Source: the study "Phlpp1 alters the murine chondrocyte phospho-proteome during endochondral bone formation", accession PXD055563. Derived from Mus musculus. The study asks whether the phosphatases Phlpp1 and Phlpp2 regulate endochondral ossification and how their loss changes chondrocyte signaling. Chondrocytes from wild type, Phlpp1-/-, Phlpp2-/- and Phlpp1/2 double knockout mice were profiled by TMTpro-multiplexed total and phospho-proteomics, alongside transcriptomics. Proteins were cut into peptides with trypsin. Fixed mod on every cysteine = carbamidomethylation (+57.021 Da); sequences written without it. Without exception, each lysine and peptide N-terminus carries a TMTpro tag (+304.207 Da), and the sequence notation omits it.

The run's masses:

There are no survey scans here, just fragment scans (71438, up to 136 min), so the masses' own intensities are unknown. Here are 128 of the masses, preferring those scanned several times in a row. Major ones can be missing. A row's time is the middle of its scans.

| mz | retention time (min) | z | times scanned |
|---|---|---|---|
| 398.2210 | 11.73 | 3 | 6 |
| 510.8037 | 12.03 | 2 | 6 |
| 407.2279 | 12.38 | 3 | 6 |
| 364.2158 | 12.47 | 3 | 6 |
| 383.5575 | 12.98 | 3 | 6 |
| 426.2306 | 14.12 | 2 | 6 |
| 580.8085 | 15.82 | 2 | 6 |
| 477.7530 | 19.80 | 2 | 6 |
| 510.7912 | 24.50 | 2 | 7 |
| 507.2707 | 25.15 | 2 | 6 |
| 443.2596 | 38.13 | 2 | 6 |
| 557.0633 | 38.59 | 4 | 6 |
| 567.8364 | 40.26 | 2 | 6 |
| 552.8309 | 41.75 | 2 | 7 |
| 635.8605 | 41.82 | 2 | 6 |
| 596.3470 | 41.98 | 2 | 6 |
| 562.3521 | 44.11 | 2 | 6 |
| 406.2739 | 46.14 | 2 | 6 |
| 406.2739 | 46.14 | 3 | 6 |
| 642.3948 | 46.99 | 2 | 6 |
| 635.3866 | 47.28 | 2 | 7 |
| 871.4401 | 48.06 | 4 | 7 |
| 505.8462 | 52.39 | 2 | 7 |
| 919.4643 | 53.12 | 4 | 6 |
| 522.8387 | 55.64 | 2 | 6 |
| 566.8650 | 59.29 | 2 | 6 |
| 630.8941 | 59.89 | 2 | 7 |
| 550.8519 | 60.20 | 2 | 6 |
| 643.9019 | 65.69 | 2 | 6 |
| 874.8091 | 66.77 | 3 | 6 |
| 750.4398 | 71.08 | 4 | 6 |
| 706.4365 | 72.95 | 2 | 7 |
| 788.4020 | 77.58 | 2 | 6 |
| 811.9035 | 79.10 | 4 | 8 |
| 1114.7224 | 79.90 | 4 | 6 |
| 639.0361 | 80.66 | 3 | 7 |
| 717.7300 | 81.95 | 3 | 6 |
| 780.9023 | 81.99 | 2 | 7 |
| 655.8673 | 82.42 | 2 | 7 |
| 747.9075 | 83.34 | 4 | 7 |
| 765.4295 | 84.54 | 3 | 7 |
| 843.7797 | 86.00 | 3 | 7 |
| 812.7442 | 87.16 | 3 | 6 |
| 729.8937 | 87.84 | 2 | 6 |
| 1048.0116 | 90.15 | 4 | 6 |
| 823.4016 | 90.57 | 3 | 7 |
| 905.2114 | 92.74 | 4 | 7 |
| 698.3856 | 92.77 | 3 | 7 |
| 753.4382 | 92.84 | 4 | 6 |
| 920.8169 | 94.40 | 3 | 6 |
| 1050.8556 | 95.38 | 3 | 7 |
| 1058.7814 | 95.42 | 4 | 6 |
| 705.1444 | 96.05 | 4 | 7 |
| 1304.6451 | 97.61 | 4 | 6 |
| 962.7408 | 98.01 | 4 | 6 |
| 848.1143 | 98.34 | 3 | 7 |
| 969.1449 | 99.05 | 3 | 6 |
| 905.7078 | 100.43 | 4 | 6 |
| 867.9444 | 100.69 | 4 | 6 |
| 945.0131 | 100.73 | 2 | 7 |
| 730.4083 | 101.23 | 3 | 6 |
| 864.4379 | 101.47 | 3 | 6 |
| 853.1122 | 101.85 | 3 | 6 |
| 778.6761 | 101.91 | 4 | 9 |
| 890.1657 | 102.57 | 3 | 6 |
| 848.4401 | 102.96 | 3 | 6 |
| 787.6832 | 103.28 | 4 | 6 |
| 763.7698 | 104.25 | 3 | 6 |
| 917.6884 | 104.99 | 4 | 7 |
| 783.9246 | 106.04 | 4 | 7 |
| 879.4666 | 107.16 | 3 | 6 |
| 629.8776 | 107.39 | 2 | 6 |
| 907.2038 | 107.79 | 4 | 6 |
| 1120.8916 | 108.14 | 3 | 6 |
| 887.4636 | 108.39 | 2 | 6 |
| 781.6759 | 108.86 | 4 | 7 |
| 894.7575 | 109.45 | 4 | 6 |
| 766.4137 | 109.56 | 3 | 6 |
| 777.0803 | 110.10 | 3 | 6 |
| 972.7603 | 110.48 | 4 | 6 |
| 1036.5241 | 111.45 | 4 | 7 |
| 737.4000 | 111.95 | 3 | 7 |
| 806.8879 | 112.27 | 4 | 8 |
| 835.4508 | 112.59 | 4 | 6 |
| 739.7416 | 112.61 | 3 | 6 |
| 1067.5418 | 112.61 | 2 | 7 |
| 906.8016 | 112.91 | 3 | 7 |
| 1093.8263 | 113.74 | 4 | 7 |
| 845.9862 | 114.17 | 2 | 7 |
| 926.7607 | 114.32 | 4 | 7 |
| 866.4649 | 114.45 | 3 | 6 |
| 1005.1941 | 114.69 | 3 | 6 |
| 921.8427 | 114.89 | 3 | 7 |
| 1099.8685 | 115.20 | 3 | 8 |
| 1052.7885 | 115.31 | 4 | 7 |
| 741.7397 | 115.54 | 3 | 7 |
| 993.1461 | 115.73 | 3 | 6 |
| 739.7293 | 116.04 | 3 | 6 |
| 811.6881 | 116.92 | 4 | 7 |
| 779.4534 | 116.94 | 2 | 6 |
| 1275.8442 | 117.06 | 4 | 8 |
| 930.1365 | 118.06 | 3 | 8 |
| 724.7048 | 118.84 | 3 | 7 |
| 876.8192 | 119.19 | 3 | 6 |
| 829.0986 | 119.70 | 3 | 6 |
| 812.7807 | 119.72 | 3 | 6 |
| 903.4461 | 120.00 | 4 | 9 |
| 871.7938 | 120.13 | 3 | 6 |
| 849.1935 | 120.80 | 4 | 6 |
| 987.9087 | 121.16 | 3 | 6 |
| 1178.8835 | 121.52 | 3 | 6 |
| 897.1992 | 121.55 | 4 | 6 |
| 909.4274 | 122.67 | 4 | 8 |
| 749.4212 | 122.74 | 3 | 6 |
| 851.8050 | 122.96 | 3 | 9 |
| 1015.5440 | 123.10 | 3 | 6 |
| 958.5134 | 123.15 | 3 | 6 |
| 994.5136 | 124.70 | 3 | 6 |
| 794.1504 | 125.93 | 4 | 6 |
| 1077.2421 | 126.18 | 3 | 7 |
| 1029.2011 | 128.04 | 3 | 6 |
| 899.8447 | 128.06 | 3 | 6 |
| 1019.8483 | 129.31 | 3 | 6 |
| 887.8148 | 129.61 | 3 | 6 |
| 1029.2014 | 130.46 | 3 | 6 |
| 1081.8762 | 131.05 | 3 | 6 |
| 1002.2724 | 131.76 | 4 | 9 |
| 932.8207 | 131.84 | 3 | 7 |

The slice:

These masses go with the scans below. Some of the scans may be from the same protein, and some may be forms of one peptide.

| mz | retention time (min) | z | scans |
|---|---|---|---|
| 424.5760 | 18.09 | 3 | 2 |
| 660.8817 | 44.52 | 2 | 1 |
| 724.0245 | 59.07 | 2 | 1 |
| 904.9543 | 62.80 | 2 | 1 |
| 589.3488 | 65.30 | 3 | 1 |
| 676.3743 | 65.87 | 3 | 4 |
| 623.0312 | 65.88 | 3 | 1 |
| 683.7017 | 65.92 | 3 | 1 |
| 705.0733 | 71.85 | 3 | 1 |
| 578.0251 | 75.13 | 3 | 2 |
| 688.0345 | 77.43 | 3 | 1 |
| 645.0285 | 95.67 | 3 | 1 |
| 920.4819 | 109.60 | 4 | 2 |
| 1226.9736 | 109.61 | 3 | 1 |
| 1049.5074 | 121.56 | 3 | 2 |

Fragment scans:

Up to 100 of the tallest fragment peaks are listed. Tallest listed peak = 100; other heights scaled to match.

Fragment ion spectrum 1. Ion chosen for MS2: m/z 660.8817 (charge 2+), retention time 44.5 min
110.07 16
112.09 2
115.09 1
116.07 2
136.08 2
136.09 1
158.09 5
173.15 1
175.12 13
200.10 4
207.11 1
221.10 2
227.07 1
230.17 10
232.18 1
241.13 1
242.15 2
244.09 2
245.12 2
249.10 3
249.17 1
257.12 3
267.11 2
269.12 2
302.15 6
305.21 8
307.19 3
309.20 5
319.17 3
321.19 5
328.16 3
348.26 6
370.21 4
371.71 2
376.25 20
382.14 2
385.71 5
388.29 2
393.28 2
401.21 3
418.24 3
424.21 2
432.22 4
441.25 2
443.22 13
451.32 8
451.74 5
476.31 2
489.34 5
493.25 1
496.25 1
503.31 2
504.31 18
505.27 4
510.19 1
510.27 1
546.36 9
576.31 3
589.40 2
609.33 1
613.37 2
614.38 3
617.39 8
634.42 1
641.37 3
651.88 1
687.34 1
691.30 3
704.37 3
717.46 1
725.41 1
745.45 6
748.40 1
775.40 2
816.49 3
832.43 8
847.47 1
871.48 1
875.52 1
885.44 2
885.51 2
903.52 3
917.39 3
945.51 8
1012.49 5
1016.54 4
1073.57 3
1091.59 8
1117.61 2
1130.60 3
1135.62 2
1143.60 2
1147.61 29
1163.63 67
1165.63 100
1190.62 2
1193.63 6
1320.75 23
Peak identities: 175.12 [y1], 319.17 [y3], 418.24 [y4], 505.27 [y5], 576.31 [y6], 704.37 [y7], 775.40 [y8], 832.43 [y9], 945.51 [y10], 376.25 [b1], 489.34 [b2], 546.36 [b3], 617.39 [b4], 745.45 [b5], 816.49 [b6], 903.52 [b7], 158.09 [y1-NH3], 245.12 [y2-NH3], 302.15 [y3-NH3], 401.21 [y4-NH3], 687.34 [y7-NH3], 885.51 [b7-H2O], 348.26 [a1], 589.40 [a4], 717.46 [a5], 875.52 [a7], 651.88 [precursor-H2O^2], 1320.75 [precursor], 242.15 [internal-LGA], 257.12 [internal-GAQ], 328.16 [internal-GAQA], 370.21 [internal-LGAQ], 112.09 [imm R-NH3], 305.21 [intact tag]
Best match: ALGAQASVGSR - 0.99

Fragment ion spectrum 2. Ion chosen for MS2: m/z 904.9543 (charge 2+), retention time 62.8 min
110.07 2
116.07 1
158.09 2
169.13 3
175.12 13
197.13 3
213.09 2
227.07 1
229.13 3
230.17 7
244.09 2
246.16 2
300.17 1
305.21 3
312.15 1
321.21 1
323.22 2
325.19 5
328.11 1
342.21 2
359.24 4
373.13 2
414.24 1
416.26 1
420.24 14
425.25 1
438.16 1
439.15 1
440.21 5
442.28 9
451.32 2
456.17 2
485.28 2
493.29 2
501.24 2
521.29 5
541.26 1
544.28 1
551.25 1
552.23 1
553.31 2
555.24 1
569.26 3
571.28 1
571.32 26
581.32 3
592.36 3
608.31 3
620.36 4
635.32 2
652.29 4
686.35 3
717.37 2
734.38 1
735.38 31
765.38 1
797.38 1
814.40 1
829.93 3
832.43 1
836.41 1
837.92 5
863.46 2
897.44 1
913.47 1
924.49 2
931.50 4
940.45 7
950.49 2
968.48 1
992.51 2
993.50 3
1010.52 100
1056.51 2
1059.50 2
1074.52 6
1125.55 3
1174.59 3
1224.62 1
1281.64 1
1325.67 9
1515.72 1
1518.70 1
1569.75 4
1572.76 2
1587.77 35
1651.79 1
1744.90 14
Peak identities: 175.12 [y1], 246.16 [y2], 359.24 [y3], 635.32 [y5], 1074.52 [y9], 420.24 [b1], 521.29 [b2], 620.36 [b3], 735.38 [b4], 832.43 [b5], 931.50 [b6], 1174.59 [b8], 158.09 [y1-NH3], 229.13 [y2-NH3], 342.21 [y3-NH3], 442.28 [y4-CH4SO], 571.32 [y5-CH4SO], 686.35 [y6-CH4SO], 814.40 [y7-CH4SO], 913.47 [y8-CH4SO], 1010.52 [y9-CH4SO], 1056.51 [y9-H2O], 1125.55 [y10-CH4SO], 1224.62 [y11-CH4SO], 1325.67 [y12-CH4SO], 717.37 [b4-H2O], 493.29 [a2], 592.36 [a3], 312.15 [internal-VDP], 325.19 [internal-PVQ], 373.13 [internal-QDE], 440.21 [internal-DPVQ], 569.26 [internal-PVQDE], 305.21 [intact tag]
Best match: DTVDPVQDEM[+15.9949]LAR - 0.99

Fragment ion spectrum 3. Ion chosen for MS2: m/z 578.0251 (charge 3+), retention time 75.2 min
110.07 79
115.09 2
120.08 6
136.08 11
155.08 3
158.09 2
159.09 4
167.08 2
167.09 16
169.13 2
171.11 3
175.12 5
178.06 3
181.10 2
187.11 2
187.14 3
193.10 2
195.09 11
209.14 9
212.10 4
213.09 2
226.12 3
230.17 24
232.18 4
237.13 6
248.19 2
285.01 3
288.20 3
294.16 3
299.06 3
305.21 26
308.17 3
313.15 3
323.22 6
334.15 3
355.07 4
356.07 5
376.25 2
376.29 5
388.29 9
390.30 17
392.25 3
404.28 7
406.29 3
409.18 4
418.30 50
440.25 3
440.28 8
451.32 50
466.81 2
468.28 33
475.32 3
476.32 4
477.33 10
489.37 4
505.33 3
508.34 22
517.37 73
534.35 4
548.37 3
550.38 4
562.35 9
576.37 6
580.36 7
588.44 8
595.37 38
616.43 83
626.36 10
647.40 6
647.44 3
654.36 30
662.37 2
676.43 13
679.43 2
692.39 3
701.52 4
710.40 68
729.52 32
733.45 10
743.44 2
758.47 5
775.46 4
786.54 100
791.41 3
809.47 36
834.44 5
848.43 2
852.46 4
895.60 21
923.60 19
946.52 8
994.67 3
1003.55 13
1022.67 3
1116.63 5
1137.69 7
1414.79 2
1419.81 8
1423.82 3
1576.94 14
Peak identities: 451.32 [y1], 710.40 [y4], 809.47 [y5], 1003.55 [y7], 1116.63 [y8], 404.28 [b1], 517.37 [b2], 616.43 [b3], 729.52 [b4], 923.60 [b6], 1022.67 [b7], 692.39 [y4-H2O], 376.29 [a1], 489.37 [a2], 588.44 [a3], 701.52 [a4], 895.60 [a6], 994.67 [a7], 167.09 [internal-HG-CO], 195.09 [internal-HG], 294.16 [internal-HGV], 308.17 [internal-LHG], 110.07 [imm H], 305.21 [intact tag]
Best match: VLVLHGVGSDK - 0.45; else VLVLGHGVSDK - 0.25; else VLVLHGGVSDK - 0.05

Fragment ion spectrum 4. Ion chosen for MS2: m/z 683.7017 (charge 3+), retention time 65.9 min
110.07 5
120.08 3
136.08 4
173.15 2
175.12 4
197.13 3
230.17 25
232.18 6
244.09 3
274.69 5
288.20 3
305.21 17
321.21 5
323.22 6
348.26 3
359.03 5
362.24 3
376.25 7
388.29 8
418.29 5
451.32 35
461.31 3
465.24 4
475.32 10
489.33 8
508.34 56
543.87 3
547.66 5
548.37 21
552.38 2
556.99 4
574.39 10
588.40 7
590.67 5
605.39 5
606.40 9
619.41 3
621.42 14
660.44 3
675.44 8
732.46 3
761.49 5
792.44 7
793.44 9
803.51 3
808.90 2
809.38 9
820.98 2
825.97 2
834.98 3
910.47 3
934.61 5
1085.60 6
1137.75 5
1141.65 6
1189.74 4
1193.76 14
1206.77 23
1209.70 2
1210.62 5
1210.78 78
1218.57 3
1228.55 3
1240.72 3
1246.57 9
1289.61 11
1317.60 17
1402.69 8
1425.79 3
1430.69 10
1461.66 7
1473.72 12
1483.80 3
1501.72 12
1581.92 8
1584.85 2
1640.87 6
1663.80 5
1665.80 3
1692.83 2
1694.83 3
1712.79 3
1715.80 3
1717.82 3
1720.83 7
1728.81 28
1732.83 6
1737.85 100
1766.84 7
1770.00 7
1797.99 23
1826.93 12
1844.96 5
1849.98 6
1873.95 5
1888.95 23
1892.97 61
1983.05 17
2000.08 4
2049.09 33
Peak identities: no assignments
Best match: unknown

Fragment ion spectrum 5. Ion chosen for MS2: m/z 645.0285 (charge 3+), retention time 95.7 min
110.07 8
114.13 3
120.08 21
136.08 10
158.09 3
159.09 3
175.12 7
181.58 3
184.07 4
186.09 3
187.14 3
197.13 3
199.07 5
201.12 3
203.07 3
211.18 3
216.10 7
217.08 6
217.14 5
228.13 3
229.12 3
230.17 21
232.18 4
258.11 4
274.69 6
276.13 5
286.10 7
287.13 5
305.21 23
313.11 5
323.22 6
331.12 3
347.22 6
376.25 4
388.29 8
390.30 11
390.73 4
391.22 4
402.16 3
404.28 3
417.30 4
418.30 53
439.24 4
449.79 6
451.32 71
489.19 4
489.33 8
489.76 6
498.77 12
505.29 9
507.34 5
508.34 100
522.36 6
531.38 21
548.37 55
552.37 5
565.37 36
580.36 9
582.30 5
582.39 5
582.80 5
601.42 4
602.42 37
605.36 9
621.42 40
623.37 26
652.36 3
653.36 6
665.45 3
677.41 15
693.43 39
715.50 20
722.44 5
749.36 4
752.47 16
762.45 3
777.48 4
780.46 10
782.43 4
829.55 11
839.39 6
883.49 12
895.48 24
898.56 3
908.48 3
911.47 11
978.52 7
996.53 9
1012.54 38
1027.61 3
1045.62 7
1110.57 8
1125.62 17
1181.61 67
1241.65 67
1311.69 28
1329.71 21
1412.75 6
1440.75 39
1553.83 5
Peak identities: 451.32 [y1], 508.34 [y2], 621.42 [y3], 752.47 [y4], 418.30 [b1], 565.37 [b2], 693.43 [b3], 780.46 [b4], 895.48 [b5], 996.53 [b6], 1110.57 [b7], 1181.61 [b8], 762.45 [b4-H2O], 978.52 [b6-H2O], 390.30 [a1], 287.13 [internal-TNA], 313.11 [internal-QSD-H2O], 331.12 [internal-QSD], 402.16 [internal-DTNA], 120.08 [imm F], 305.21 [intact tag]
Best match: LFQSDTNAMLGK - 0.99
Probably co-isolated: IIAINSELTQPK, 3+, precursor 645.73. Ions: 531.38 [b2], 548.37 [y2], 602.42 [b3], 715.50 [b4], 777.48 [y4], 829.55 [b5], 1045.62 [b7]

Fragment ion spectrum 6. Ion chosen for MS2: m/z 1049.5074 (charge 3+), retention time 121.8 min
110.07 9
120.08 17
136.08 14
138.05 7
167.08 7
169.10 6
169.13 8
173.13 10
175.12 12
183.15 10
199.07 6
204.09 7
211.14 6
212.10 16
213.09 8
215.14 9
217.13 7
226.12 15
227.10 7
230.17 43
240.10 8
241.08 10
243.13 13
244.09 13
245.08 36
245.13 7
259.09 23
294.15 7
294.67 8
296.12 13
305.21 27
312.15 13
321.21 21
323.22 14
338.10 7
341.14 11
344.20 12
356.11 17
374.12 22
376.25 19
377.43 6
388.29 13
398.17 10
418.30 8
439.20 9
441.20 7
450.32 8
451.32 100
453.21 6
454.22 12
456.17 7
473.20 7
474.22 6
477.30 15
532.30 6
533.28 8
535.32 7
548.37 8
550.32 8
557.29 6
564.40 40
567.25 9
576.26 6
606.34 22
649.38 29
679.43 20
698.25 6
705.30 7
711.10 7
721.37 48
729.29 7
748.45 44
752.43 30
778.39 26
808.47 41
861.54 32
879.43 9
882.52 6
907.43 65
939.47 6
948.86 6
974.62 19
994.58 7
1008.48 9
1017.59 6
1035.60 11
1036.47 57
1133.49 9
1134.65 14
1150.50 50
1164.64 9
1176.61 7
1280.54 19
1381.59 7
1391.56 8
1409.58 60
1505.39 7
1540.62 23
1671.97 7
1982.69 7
Peak identities: 451.32 [y1], 564.40 [y2], 679.43 [y3], 808.47 [y4], 1035.60 [y6], 1164.64 [y7], 376.25 [b1], 477.30 [b2], 606.34 [b3], 721.37 [b4], 778.39 [b5], 907.43 [b6], 1036.47 [b7], 1280.54 [b9], 1409.58 [b10], 1540.62 [b11], 1017.59 [y6-H2O], 1133.49 [b8-H2O], 1391.56 [b10-H2O], 879.43 [a6], 1008.48 [a7], 1381.59 [a10], 356.11 [internal-EED-H2O], 374.12 [internal-EED], 305.21 [intact tag]
Best match: ATEDGEEDEEMIESIENLEDLK - 0.99

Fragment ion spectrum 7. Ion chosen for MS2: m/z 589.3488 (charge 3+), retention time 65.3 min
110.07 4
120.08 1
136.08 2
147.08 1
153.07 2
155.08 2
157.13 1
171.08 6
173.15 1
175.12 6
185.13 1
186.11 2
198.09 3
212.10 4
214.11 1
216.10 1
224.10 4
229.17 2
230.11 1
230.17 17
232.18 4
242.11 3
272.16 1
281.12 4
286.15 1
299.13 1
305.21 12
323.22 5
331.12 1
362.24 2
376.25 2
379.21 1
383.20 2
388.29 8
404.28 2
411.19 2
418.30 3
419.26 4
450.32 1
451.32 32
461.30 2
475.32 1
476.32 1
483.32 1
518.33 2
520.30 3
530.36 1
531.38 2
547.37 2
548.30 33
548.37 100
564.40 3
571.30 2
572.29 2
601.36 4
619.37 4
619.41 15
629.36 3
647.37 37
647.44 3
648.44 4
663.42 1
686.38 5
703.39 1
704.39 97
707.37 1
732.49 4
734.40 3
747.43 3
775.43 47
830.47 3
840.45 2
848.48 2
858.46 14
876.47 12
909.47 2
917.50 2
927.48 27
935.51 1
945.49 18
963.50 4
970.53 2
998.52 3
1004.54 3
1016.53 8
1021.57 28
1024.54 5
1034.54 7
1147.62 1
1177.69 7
Peak identities: 451.32 [y1], 548.37 [y2], 619.41 [y3], 732.49 [y4], 362.24 [b1], 419.26 [b2], 548.30 [b3], 647.37 [b4], 704.39 [b5], 775.43 [b6], 876.47 [b7], 963.50 [b8], 1034.54 [b9], 1147.62 [b10], 530.36 [y2-H2O], 601.36 [y10-NH3^2], 629.36 [b4-H2O], 686.38 [b5-H2O], 858.46 [b7-H2O], 945.49 [b8-H2O], 1016.53 [b9-H2O], 520.30 [a3], 619.37 [a4], 747.43 [a6], 848.48 [a7], 935.51 [a8], 157.13 [internal-AL-CO], 185.13 [internal-AL], 212.10 [internal-GAT-H2O], 230.11 [internal-GAT], 272.16 [internal-SAL], 305.21 [intact tag]
Best match: GGEVGATSALAPK - 0.99

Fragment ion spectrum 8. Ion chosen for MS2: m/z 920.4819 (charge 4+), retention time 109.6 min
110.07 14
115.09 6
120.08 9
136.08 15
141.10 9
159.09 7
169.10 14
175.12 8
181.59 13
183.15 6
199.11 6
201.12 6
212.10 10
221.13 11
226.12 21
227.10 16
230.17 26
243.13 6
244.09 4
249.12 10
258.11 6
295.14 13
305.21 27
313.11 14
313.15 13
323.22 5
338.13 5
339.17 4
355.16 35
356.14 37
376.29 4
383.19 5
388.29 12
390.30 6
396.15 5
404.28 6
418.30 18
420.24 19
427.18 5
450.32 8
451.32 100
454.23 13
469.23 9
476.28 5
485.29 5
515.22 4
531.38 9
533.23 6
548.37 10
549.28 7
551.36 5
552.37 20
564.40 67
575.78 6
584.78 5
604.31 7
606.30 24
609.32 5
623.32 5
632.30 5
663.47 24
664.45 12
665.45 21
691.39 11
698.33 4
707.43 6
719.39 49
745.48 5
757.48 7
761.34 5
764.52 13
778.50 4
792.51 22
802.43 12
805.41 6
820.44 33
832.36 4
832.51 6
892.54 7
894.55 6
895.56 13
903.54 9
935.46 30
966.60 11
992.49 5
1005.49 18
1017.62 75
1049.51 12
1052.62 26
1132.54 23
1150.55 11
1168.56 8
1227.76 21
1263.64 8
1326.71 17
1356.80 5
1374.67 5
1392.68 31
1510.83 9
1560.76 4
Peak identities: 451.32 [y1], 564.40 [y2], 663.47 [y3], 792.51 [y4], 1017.62 [y6], 1227.76 [y8], 1356.80 [y9], 420.24 [b1], 549.28 [b2], 606.30 [b3], 719.39 [b4], 820.44 [b5], 935.46 [b6], 992.49 [b7], 1049.51 [b8], 1150.55 [b9], 1263.64 [b10], 1392.68 [b11], 1560.76 [b13], 903.54 [y5-NH3], 802.43 [b5-H2O], 1132.54 [b9-H2O], 1374.67 [b11-H2O], 691.39 [a4], 141.10 [internal-PA-CO], 169.10 [internal-PA], 199.11 [internal-EP-CO], 212.10 [internal-PN], 226.12 [internal-PQ], 227.10 [internal-EP], 243.13 [internal-LE], 258.11 [internal-QE], 295.14 [internal-PNT-H2O], 313.15 [internal-PNT], 355.16 [internal-PQE], 383.19 [internal-GVEP], 454.23 [internal-PQEV], 533.23 [internal-PNTYG], 632.30 [internal-PNTYGV], 136.08 [imm Y], 305.21 [intact tag]
Best match: DEGLTN[+0.9840]GGTLEPAMPNTYGVEPLPQEVLK - 0.99

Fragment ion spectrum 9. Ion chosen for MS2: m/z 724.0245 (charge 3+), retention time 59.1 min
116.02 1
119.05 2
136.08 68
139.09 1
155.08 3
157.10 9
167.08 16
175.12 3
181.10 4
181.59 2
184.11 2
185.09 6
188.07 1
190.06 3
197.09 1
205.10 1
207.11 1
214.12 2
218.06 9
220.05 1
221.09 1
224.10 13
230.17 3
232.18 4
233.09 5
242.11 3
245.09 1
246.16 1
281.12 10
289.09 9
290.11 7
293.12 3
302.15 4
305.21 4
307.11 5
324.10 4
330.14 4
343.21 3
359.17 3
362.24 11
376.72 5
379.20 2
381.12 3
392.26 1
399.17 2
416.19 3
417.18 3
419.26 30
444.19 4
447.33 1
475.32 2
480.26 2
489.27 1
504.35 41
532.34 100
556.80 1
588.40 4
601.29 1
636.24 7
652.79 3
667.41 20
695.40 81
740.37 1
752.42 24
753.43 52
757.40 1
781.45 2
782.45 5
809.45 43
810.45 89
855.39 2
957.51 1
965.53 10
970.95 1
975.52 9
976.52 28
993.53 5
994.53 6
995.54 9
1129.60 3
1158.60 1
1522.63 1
Peak identities: 175.12 [y1], 246.16 [y2], 343.21 [y3], 757.40 [y6], 379.20 [y6^2], 652.79 [y11^2], 362.24 [b1], 475.32 [b2], 588.40 [b3], 740.37 [y6-NH3], 855.39 [y7-NH3], 447.33 [a2], 136.08 [imm Y], 305.21 [intact tag]
Best match: GLLYDSSEEDEERPAR - 0.90

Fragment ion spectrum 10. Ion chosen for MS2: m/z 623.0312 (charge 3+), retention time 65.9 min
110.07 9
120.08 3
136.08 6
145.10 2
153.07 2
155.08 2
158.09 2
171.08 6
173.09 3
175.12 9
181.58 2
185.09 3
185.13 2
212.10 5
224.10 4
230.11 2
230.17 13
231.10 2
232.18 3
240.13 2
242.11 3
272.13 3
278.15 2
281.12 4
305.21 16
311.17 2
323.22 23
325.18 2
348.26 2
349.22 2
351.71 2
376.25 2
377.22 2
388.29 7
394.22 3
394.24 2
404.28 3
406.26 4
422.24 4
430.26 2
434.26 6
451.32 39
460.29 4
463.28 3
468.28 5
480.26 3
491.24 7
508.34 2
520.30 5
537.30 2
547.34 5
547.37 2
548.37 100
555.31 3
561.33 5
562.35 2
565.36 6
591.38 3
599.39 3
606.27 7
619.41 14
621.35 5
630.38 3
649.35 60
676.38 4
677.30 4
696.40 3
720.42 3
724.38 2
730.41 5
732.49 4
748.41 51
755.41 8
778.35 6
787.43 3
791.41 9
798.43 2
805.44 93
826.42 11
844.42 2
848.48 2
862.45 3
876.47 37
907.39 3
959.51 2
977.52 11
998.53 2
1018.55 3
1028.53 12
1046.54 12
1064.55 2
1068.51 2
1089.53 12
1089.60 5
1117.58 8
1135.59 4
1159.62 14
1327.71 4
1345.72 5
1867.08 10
Against scan 7, this peptide measures about 101.05 Da heavier. Shared peaks include scan 7's y1, y2, y3 and y4. Moved by the same mass: that scan's b1 to 463.28 (b2 here), b2 to 520.30 (b3 here), b3 to 649.35 (b4 here), b4 to 748.41 (b5 here), b5 to 805.44 (b6 here).
Peak identities: 451.32 [y1], 548.37 [y2], 619.41 [y3], 732.49 [y4], 406.26 [b1], 463.28 [b2], 520.30 [b3], 649.35 [b4], 748.41 [b5], 805.44 [b6], 876.47 [b7], 977.52 [b8], 1064.55 [b9], 1135.59 [b10], 730.41 [b5-H2O], 787.43 [b6-H2O], 959.51 [b8-H2O], 1046.54 [b9-H2O], 1117.58 [b10-H2O], 621.35 [a4], 720.42 [a5], 848.48 [a7], 1867.08 [precursor], 145.10 [internal-AT-CO], 155.08 [internal-AT-H2O], 173.09 [internal-AT], 185.13 [internal-AL], 212.10 [internal-GAT-H2O], 230.11 [internal-GAT], 305.21 [intact tag]
Best match: TGGEVGATSALAPK - 0.99

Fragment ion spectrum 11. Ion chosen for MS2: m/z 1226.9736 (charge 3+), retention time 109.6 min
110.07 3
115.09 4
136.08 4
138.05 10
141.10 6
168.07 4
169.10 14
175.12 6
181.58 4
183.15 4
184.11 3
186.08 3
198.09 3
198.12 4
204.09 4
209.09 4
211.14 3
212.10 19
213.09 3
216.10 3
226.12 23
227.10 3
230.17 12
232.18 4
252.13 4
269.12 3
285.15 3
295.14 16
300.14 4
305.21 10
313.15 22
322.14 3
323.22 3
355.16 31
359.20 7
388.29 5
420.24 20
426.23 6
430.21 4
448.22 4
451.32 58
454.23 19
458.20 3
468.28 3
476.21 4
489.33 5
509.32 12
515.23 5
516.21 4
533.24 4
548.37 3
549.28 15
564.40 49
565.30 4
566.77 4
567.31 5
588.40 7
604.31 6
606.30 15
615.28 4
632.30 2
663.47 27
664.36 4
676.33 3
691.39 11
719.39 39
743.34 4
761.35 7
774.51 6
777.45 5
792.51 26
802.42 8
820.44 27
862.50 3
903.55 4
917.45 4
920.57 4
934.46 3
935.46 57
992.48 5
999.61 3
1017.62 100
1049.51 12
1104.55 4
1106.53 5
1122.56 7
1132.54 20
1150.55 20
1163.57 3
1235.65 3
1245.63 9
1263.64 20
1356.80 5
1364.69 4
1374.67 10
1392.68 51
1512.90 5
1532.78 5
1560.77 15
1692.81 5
The same neutral mass as scan 8, at another charge and at about the same time. The peaks in common include scan 8's b11, b13, y1, y2, y3, y4, y6 and y9.
Peak identities: 451.32 [y1], 564.40 [y2], 663.47 [y3], 792.51 [y4], 920.57 [y5], 1017.62 [y6], 509.32 [y6^2], 1356.80 [y9], 1512.90 [y11], 420.24 [b1], 549.28 [b2], 606.30 [b3], 719.39 [b4], 820.44 [b5], 935.46 [b6], 992.48 [b7], 1049.51 [b8], 1150.55 [b9], 1263.64 [b10], 1392.68 [b11], 1560.77 [b13], 774.51 [y4-H2O], 903.55 [y5-NH3], 999.61 [y6-H2O], 802.42 [b5-H2O], 917.45 [b6-H2O], 1132.54 [b9-H2O], 1245.63 [b10-H2O], 1374.67 [b11-H2O], 691.39 [a4], 1122.56 [a9], 1235.65 [a10], 1364.69 [a11], 1532.78 [a13], 141.10 [internal-PA-CO], 169.10 [internal-PA], 183.15 [internal-PL-CO], 184.11 [internal-PN-CO], 198.09 [internal-NT-H2O], 198.12 [internal-PQ-CO], 209.09 [internal-EP-H2O], 211.14 [internal-PL], 212.10 [internal-PN], 216.10 [internal-NT], 226.12 [internal-PQ], 227.10 [internal-EP], 295.14 [internal-PNT-H2O], 300.14 [internal-PAM], 313.15 [internal-PNT], 322.14 [internal-TYG], 355.16 [internal-PQE], 454.23 [internal-PQEV], 476.21 [internal-PNTY], 533.24 [internal-PNTYG], 565.30 [internal-PLPQE], 567.31 [internal-PQEVL], 632.30 [internal-PNTYGV], 664.36 [internal-PLPQEV], 136.08 [imm Y], 305.21 [intact tag]
Best match: DEGLTN[+0.9840]GGTLEPAMPNTYGVEPLPQEVLK - 0.99

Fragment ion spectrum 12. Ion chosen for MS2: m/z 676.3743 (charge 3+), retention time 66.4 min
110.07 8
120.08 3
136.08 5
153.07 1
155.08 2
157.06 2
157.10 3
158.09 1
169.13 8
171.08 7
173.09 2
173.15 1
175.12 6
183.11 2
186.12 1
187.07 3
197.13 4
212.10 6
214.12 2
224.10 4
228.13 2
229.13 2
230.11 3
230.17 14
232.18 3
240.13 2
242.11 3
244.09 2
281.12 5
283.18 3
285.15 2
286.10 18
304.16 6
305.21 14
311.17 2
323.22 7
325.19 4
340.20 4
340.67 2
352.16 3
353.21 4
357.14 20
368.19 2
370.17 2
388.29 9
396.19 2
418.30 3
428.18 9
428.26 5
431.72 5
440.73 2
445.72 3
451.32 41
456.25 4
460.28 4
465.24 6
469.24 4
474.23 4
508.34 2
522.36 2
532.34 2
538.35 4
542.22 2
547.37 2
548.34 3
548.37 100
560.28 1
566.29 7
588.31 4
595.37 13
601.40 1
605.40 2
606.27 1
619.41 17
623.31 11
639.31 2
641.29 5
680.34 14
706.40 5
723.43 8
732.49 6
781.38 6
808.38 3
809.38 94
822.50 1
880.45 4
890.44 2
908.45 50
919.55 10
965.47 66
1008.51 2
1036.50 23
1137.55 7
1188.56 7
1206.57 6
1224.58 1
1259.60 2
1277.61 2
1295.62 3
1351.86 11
Relative to scan 10, the neutral mass is about 160.03 Da heavier. The peaks in common include that scan's y1, y2, y3 and y4. Shifted by that mass: that scan's b1 to 566.29 (b2 here), b2 to 623.31 (b3 here), b3 to 680.34 (b4 here), b4 to 809.38 (b5 here), b5 to 908.45 (b6 here).
Peak identities: 451.32 [y1], 548.37 [y2], 619.41 [y3], 732.49 [y4], 465.24 [b1], 566.29 [b2], 623.31 [b3], 680.34 [b4], 809.38 [b5], 908.45 [b6], 965.47 [b7], 1036.50 [b8], 1137.55 [b9], 1224.58 [b10], 1295.62 [b11], 601.40 [y3-H2O], 890.44 [b6-H2O], 1206.57 [b10-H2O], 1277.61 [b11-H2O], 781.38 [a5], 880.45 [a6], 1008.51 [a8], 155.08 [internal-AT-H2O], 157.10 [internal-VG], 173.09 [internal-AT], 187.07 [internal-GE], 212.10 [internal-GAT-H2O], 228.13 [internal-VGA], 230.11 [internal-GAT], 244.09 [internal-GGE], 305.21 [intact tag]
Best match: CTGGEVGATSALAPK - 0.99

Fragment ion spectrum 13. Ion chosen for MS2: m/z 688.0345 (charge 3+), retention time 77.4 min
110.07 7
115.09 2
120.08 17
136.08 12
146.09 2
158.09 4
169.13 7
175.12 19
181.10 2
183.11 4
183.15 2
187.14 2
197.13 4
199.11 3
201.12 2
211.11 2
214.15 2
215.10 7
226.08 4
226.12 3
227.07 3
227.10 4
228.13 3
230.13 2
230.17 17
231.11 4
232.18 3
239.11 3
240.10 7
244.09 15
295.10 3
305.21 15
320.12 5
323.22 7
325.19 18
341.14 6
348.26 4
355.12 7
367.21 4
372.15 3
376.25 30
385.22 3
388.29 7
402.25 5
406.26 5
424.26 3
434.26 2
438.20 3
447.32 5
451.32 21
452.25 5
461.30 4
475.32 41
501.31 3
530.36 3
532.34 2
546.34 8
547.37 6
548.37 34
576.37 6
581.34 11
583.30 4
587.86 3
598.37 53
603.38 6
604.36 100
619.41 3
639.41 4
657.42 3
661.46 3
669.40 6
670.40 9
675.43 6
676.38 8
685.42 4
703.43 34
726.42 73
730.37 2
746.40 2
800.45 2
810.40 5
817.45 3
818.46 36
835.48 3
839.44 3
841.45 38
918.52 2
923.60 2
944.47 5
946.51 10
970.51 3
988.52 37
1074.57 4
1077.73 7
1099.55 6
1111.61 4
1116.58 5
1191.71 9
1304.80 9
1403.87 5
Peak identities: 175.12 [y1], 402.25 [y3], 501.31 [y4], 598.37 [y5], 669.40 [y6], 726.42 [y7], 841.45 [y8], 988.52 [y9], 1116.58 [y10], 376.25 [b1], 475.32 [b2], 604.36 [b3], 703.43 [b4], 818.46 [b5], 946.51 [b6], 1074.57 [b7], 158.09 [y1-NH3], 385.22 [y3-NH3], 581.34 [y5-NH3], 970.51 [y9-H2O], 1099.55 [y10-NH3], 685.42 [b4-H2O], 800.45 [b5-H2O], 348.26 [a1], 447.32 [a2], 576.37 [a3], 675.43 [a4], 918.52 [a6], 169.13 [internal-PV-CO], 197.13 [internal-PV], 215.10 [internal-VD], 226.12 [internal-GAP], 228.13 [internal-VQ], 244.09 [internal-DQ], 320.12 [internal-FDG], 325.19 [internal-PVQ], 341.14 [internal-DGAP], 372.15 [internal-DQQ], 424.26 [internal-PVQV], 120.08 [imm F], 305.21 [intact tag]
Best match: AVEVDQQFDGAPVQVR - 0.99

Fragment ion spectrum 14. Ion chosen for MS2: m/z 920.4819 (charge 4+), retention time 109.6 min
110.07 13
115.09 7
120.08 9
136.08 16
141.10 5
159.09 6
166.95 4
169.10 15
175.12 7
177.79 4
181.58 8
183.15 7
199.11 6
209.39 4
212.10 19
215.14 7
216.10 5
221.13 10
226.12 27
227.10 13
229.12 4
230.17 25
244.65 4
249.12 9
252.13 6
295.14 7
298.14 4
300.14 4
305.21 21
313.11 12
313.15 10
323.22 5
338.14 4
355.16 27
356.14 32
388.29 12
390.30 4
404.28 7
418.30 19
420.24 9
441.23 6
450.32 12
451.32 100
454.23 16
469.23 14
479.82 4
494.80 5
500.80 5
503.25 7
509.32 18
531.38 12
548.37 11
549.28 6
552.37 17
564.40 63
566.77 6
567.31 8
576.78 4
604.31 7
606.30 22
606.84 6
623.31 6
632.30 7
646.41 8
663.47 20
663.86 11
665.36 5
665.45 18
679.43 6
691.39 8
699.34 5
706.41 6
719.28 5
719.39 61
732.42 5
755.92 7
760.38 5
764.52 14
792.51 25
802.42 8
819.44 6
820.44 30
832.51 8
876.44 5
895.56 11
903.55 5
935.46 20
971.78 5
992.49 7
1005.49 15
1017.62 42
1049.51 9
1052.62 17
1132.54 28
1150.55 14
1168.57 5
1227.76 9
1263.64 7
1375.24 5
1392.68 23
The same precursor as scan 8 and at about the same time. The peaks in common include that scan's b10, b11, y1, y2, y3, y4, y6 and y8.
Peak identities: 451.32 [y1], 564.40 [y2], 663.47 [y3], 792.51 [y4], 1017.62 [y6], 509.32 [y6^2], 1227.76 [y8], 420.24 [b1], 549.28 [b2], 606.30 [b3], 719.39 [b4], 820.44 [b5], 935.46 [b6], 992.49 [b7], 1049.51 [b8], 1150.55 [b9], 1263.64 [b10], 1392.68 [b11], 903.55 [y5-NH3], 500.80 [y6-NH3^2], 802.42 [b5-H2O], 1132.54 [b9-H2O], 691.39 [a4], 141.10 [internal-PA-CO], 169.10 [internal-PA], 199.11 [internal-EP-CO], 212.10 [internal-PN], 215.14 [internal-LT], 216.10 [internal-NT], 226.12 [internal-PQ], 227.10 [internal-EP], 229.12 [internal-VE], 295.14 [internal-PNT-H2O], 298.14 [internal-EPA], 300.14 [internal-PAM], 313.15 [internal-PNT], 355.16 [internal-PQE], 441.23 [internal-TLEP], 454.23 [internal-PQEV], 567.31 [internal-PQEVL], 632.30 [internal-PNTYGV], 136.08 [imm Y], 305.21 [intact tag]
Best match: DEGLTN[+0.9840]GGTLEPAMPNTYGVEPLPQEVLK - 0.99

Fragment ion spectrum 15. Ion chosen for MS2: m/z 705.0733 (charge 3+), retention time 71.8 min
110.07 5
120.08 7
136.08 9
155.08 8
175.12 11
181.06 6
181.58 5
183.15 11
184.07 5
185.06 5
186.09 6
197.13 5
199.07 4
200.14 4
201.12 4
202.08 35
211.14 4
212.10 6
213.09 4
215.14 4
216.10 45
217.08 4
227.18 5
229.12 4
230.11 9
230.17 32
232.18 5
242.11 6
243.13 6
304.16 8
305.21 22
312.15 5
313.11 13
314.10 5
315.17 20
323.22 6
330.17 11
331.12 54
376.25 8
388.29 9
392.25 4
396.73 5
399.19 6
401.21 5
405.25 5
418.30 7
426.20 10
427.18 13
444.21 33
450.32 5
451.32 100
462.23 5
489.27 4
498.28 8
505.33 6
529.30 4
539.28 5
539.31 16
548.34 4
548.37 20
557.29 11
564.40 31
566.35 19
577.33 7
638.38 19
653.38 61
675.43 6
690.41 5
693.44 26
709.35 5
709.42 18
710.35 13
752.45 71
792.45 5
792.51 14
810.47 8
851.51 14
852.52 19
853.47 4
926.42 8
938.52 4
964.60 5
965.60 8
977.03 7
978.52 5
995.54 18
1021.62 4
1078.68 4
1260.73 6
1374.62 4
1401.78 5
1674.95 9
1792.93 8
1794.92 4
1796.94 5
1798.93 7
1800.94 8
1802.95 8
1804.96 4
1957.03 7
Peak identities: 451.32 [y1], 548.37 [y2], 1260.73 [y8], 392.25 [b1], 577.33 [b3], 690.41 [b4], 853.47 [b5], 120.08 [imm F], 136.08 [imm Y], 305.21 [intact tag]
Best match: SANIYPNFRPTPK - 0.65

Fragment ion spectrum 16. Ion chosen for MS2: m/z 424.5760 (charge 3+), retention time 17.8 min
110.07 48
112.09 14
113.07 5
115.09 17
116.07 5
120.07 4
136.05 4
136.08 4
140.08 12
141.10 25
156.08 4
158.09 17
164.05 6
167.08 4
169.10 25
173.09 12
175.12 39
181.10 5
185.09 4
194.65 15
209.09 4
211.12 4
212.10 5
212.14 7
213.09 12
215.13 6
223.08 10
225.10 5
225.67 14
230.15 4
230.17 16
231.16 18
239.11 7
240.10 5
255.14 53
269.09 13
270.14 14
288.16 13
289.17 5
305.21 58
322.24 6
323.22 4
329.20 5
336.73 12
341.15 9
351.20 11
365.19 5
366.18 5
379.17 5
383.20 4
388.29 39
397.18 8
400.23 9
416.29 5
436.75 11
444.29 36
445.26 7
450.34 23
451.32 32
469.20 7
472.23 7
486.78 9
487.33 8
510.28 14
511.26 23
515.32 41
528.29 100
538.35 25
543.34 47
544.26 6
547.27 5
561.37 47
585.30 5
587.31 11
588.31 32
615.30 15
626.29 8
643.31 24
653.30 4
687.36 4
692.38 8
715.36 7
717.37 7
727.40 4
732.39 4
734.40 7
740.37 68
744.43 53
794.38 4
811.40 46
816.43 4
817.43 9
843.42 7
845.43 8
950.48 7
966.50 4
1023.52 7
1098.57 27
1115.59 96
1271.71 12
Peak identities: 175.12 [y1], 400.23 [y3], 528.29 [y4], 643.31 [y5], 740.37 [y6], 811.40 [y7], 231.16 [b1^2], 744.43 [b4], 436.75 [b5^2], 158.09 [y1-NH3], 255.14 [y2-NH3], 383.20 [y3-NH3], 510.28 [y4-H2O], 511.26 [y4-NH3], 626.29 [y5-NH3], 794.38 [y7-NH3], 515.32 [b2-NH3], 727.40 [b4-NH3], 1271.71 [precursor], 341.15 [internal-PDQ], 469.20 [internal-PDQQ], 112.09 [imm R-NH3], 305.21 [intact tag]
Best match: RAPDQQPR - 0.99

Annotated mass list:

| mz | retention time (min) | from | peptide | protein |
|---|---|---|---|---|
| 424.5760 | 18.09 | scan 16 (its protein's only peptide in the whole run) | RAPDQQPR | Mrm3 (rests on one peptide) |
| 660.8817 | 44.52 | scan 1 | ALGAQASVGSR | Babam1 |
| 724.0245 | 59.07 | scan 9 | GLLYDSSEEDEERPAR | Mcm2 |
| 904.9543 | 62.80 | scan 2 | DTVDPVQDEM[+15.9949]LAR | Mcm2 |
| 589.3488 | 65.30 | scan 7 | GGEVGATSALAPK | Rpl12 |
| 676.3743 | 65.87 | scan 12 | CTGGEVGATSALAPK | Rpl12 |
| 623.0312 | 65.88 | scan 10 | TGGEVGATSALAPK | Rpl12 |
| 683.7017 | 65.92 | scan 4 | no label | - |
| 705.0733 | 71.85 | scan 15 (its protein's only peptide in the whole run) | SANIYPNFRPTPK (uncertain) | Ndufb4, if the peptide is right (rests on one peptide) |
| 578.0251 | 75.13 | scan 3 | VLVLHGVGSDK (only a guess) | - |
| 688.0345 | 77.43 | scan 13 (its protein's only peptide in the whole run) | AVEVDQQFDGAPVQVR | Avil (rests on one peptide) |
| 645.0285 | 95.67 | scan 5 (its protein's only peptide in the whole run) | LFQSDTNAMLGK | Yeats4 (rests on one peptide) |
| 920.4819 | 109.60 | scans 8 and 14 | DEGLTN[+0.9840]GGTLEPAMPNTYGVEPLPQEVLK | Mcm2 |
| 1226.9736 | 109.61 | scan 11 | DEGLTN[+0.9840]GGTLEPAMPNTYGVEPLPQEVLK | Mcm2 |
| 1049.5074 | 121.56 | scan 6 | ATEDGEEDEEMIESIENLEDLK | Mcm2 |

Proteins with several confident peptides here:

- Scans 2, 6, 8, 9, 11 and 14: 4 peptides of DNA replication licensing factor MCM2 (Mcm2, P97310). These scans cover residues 134-149, 157-178, 665-677 and 693-721 of its 904 residues.
- Scans 7, 10 and 12: 3 peptides of Large ribosomal subunit protein uL11 (Rpl12, P35979). These scans cover residues 17-31 of its 165 residues.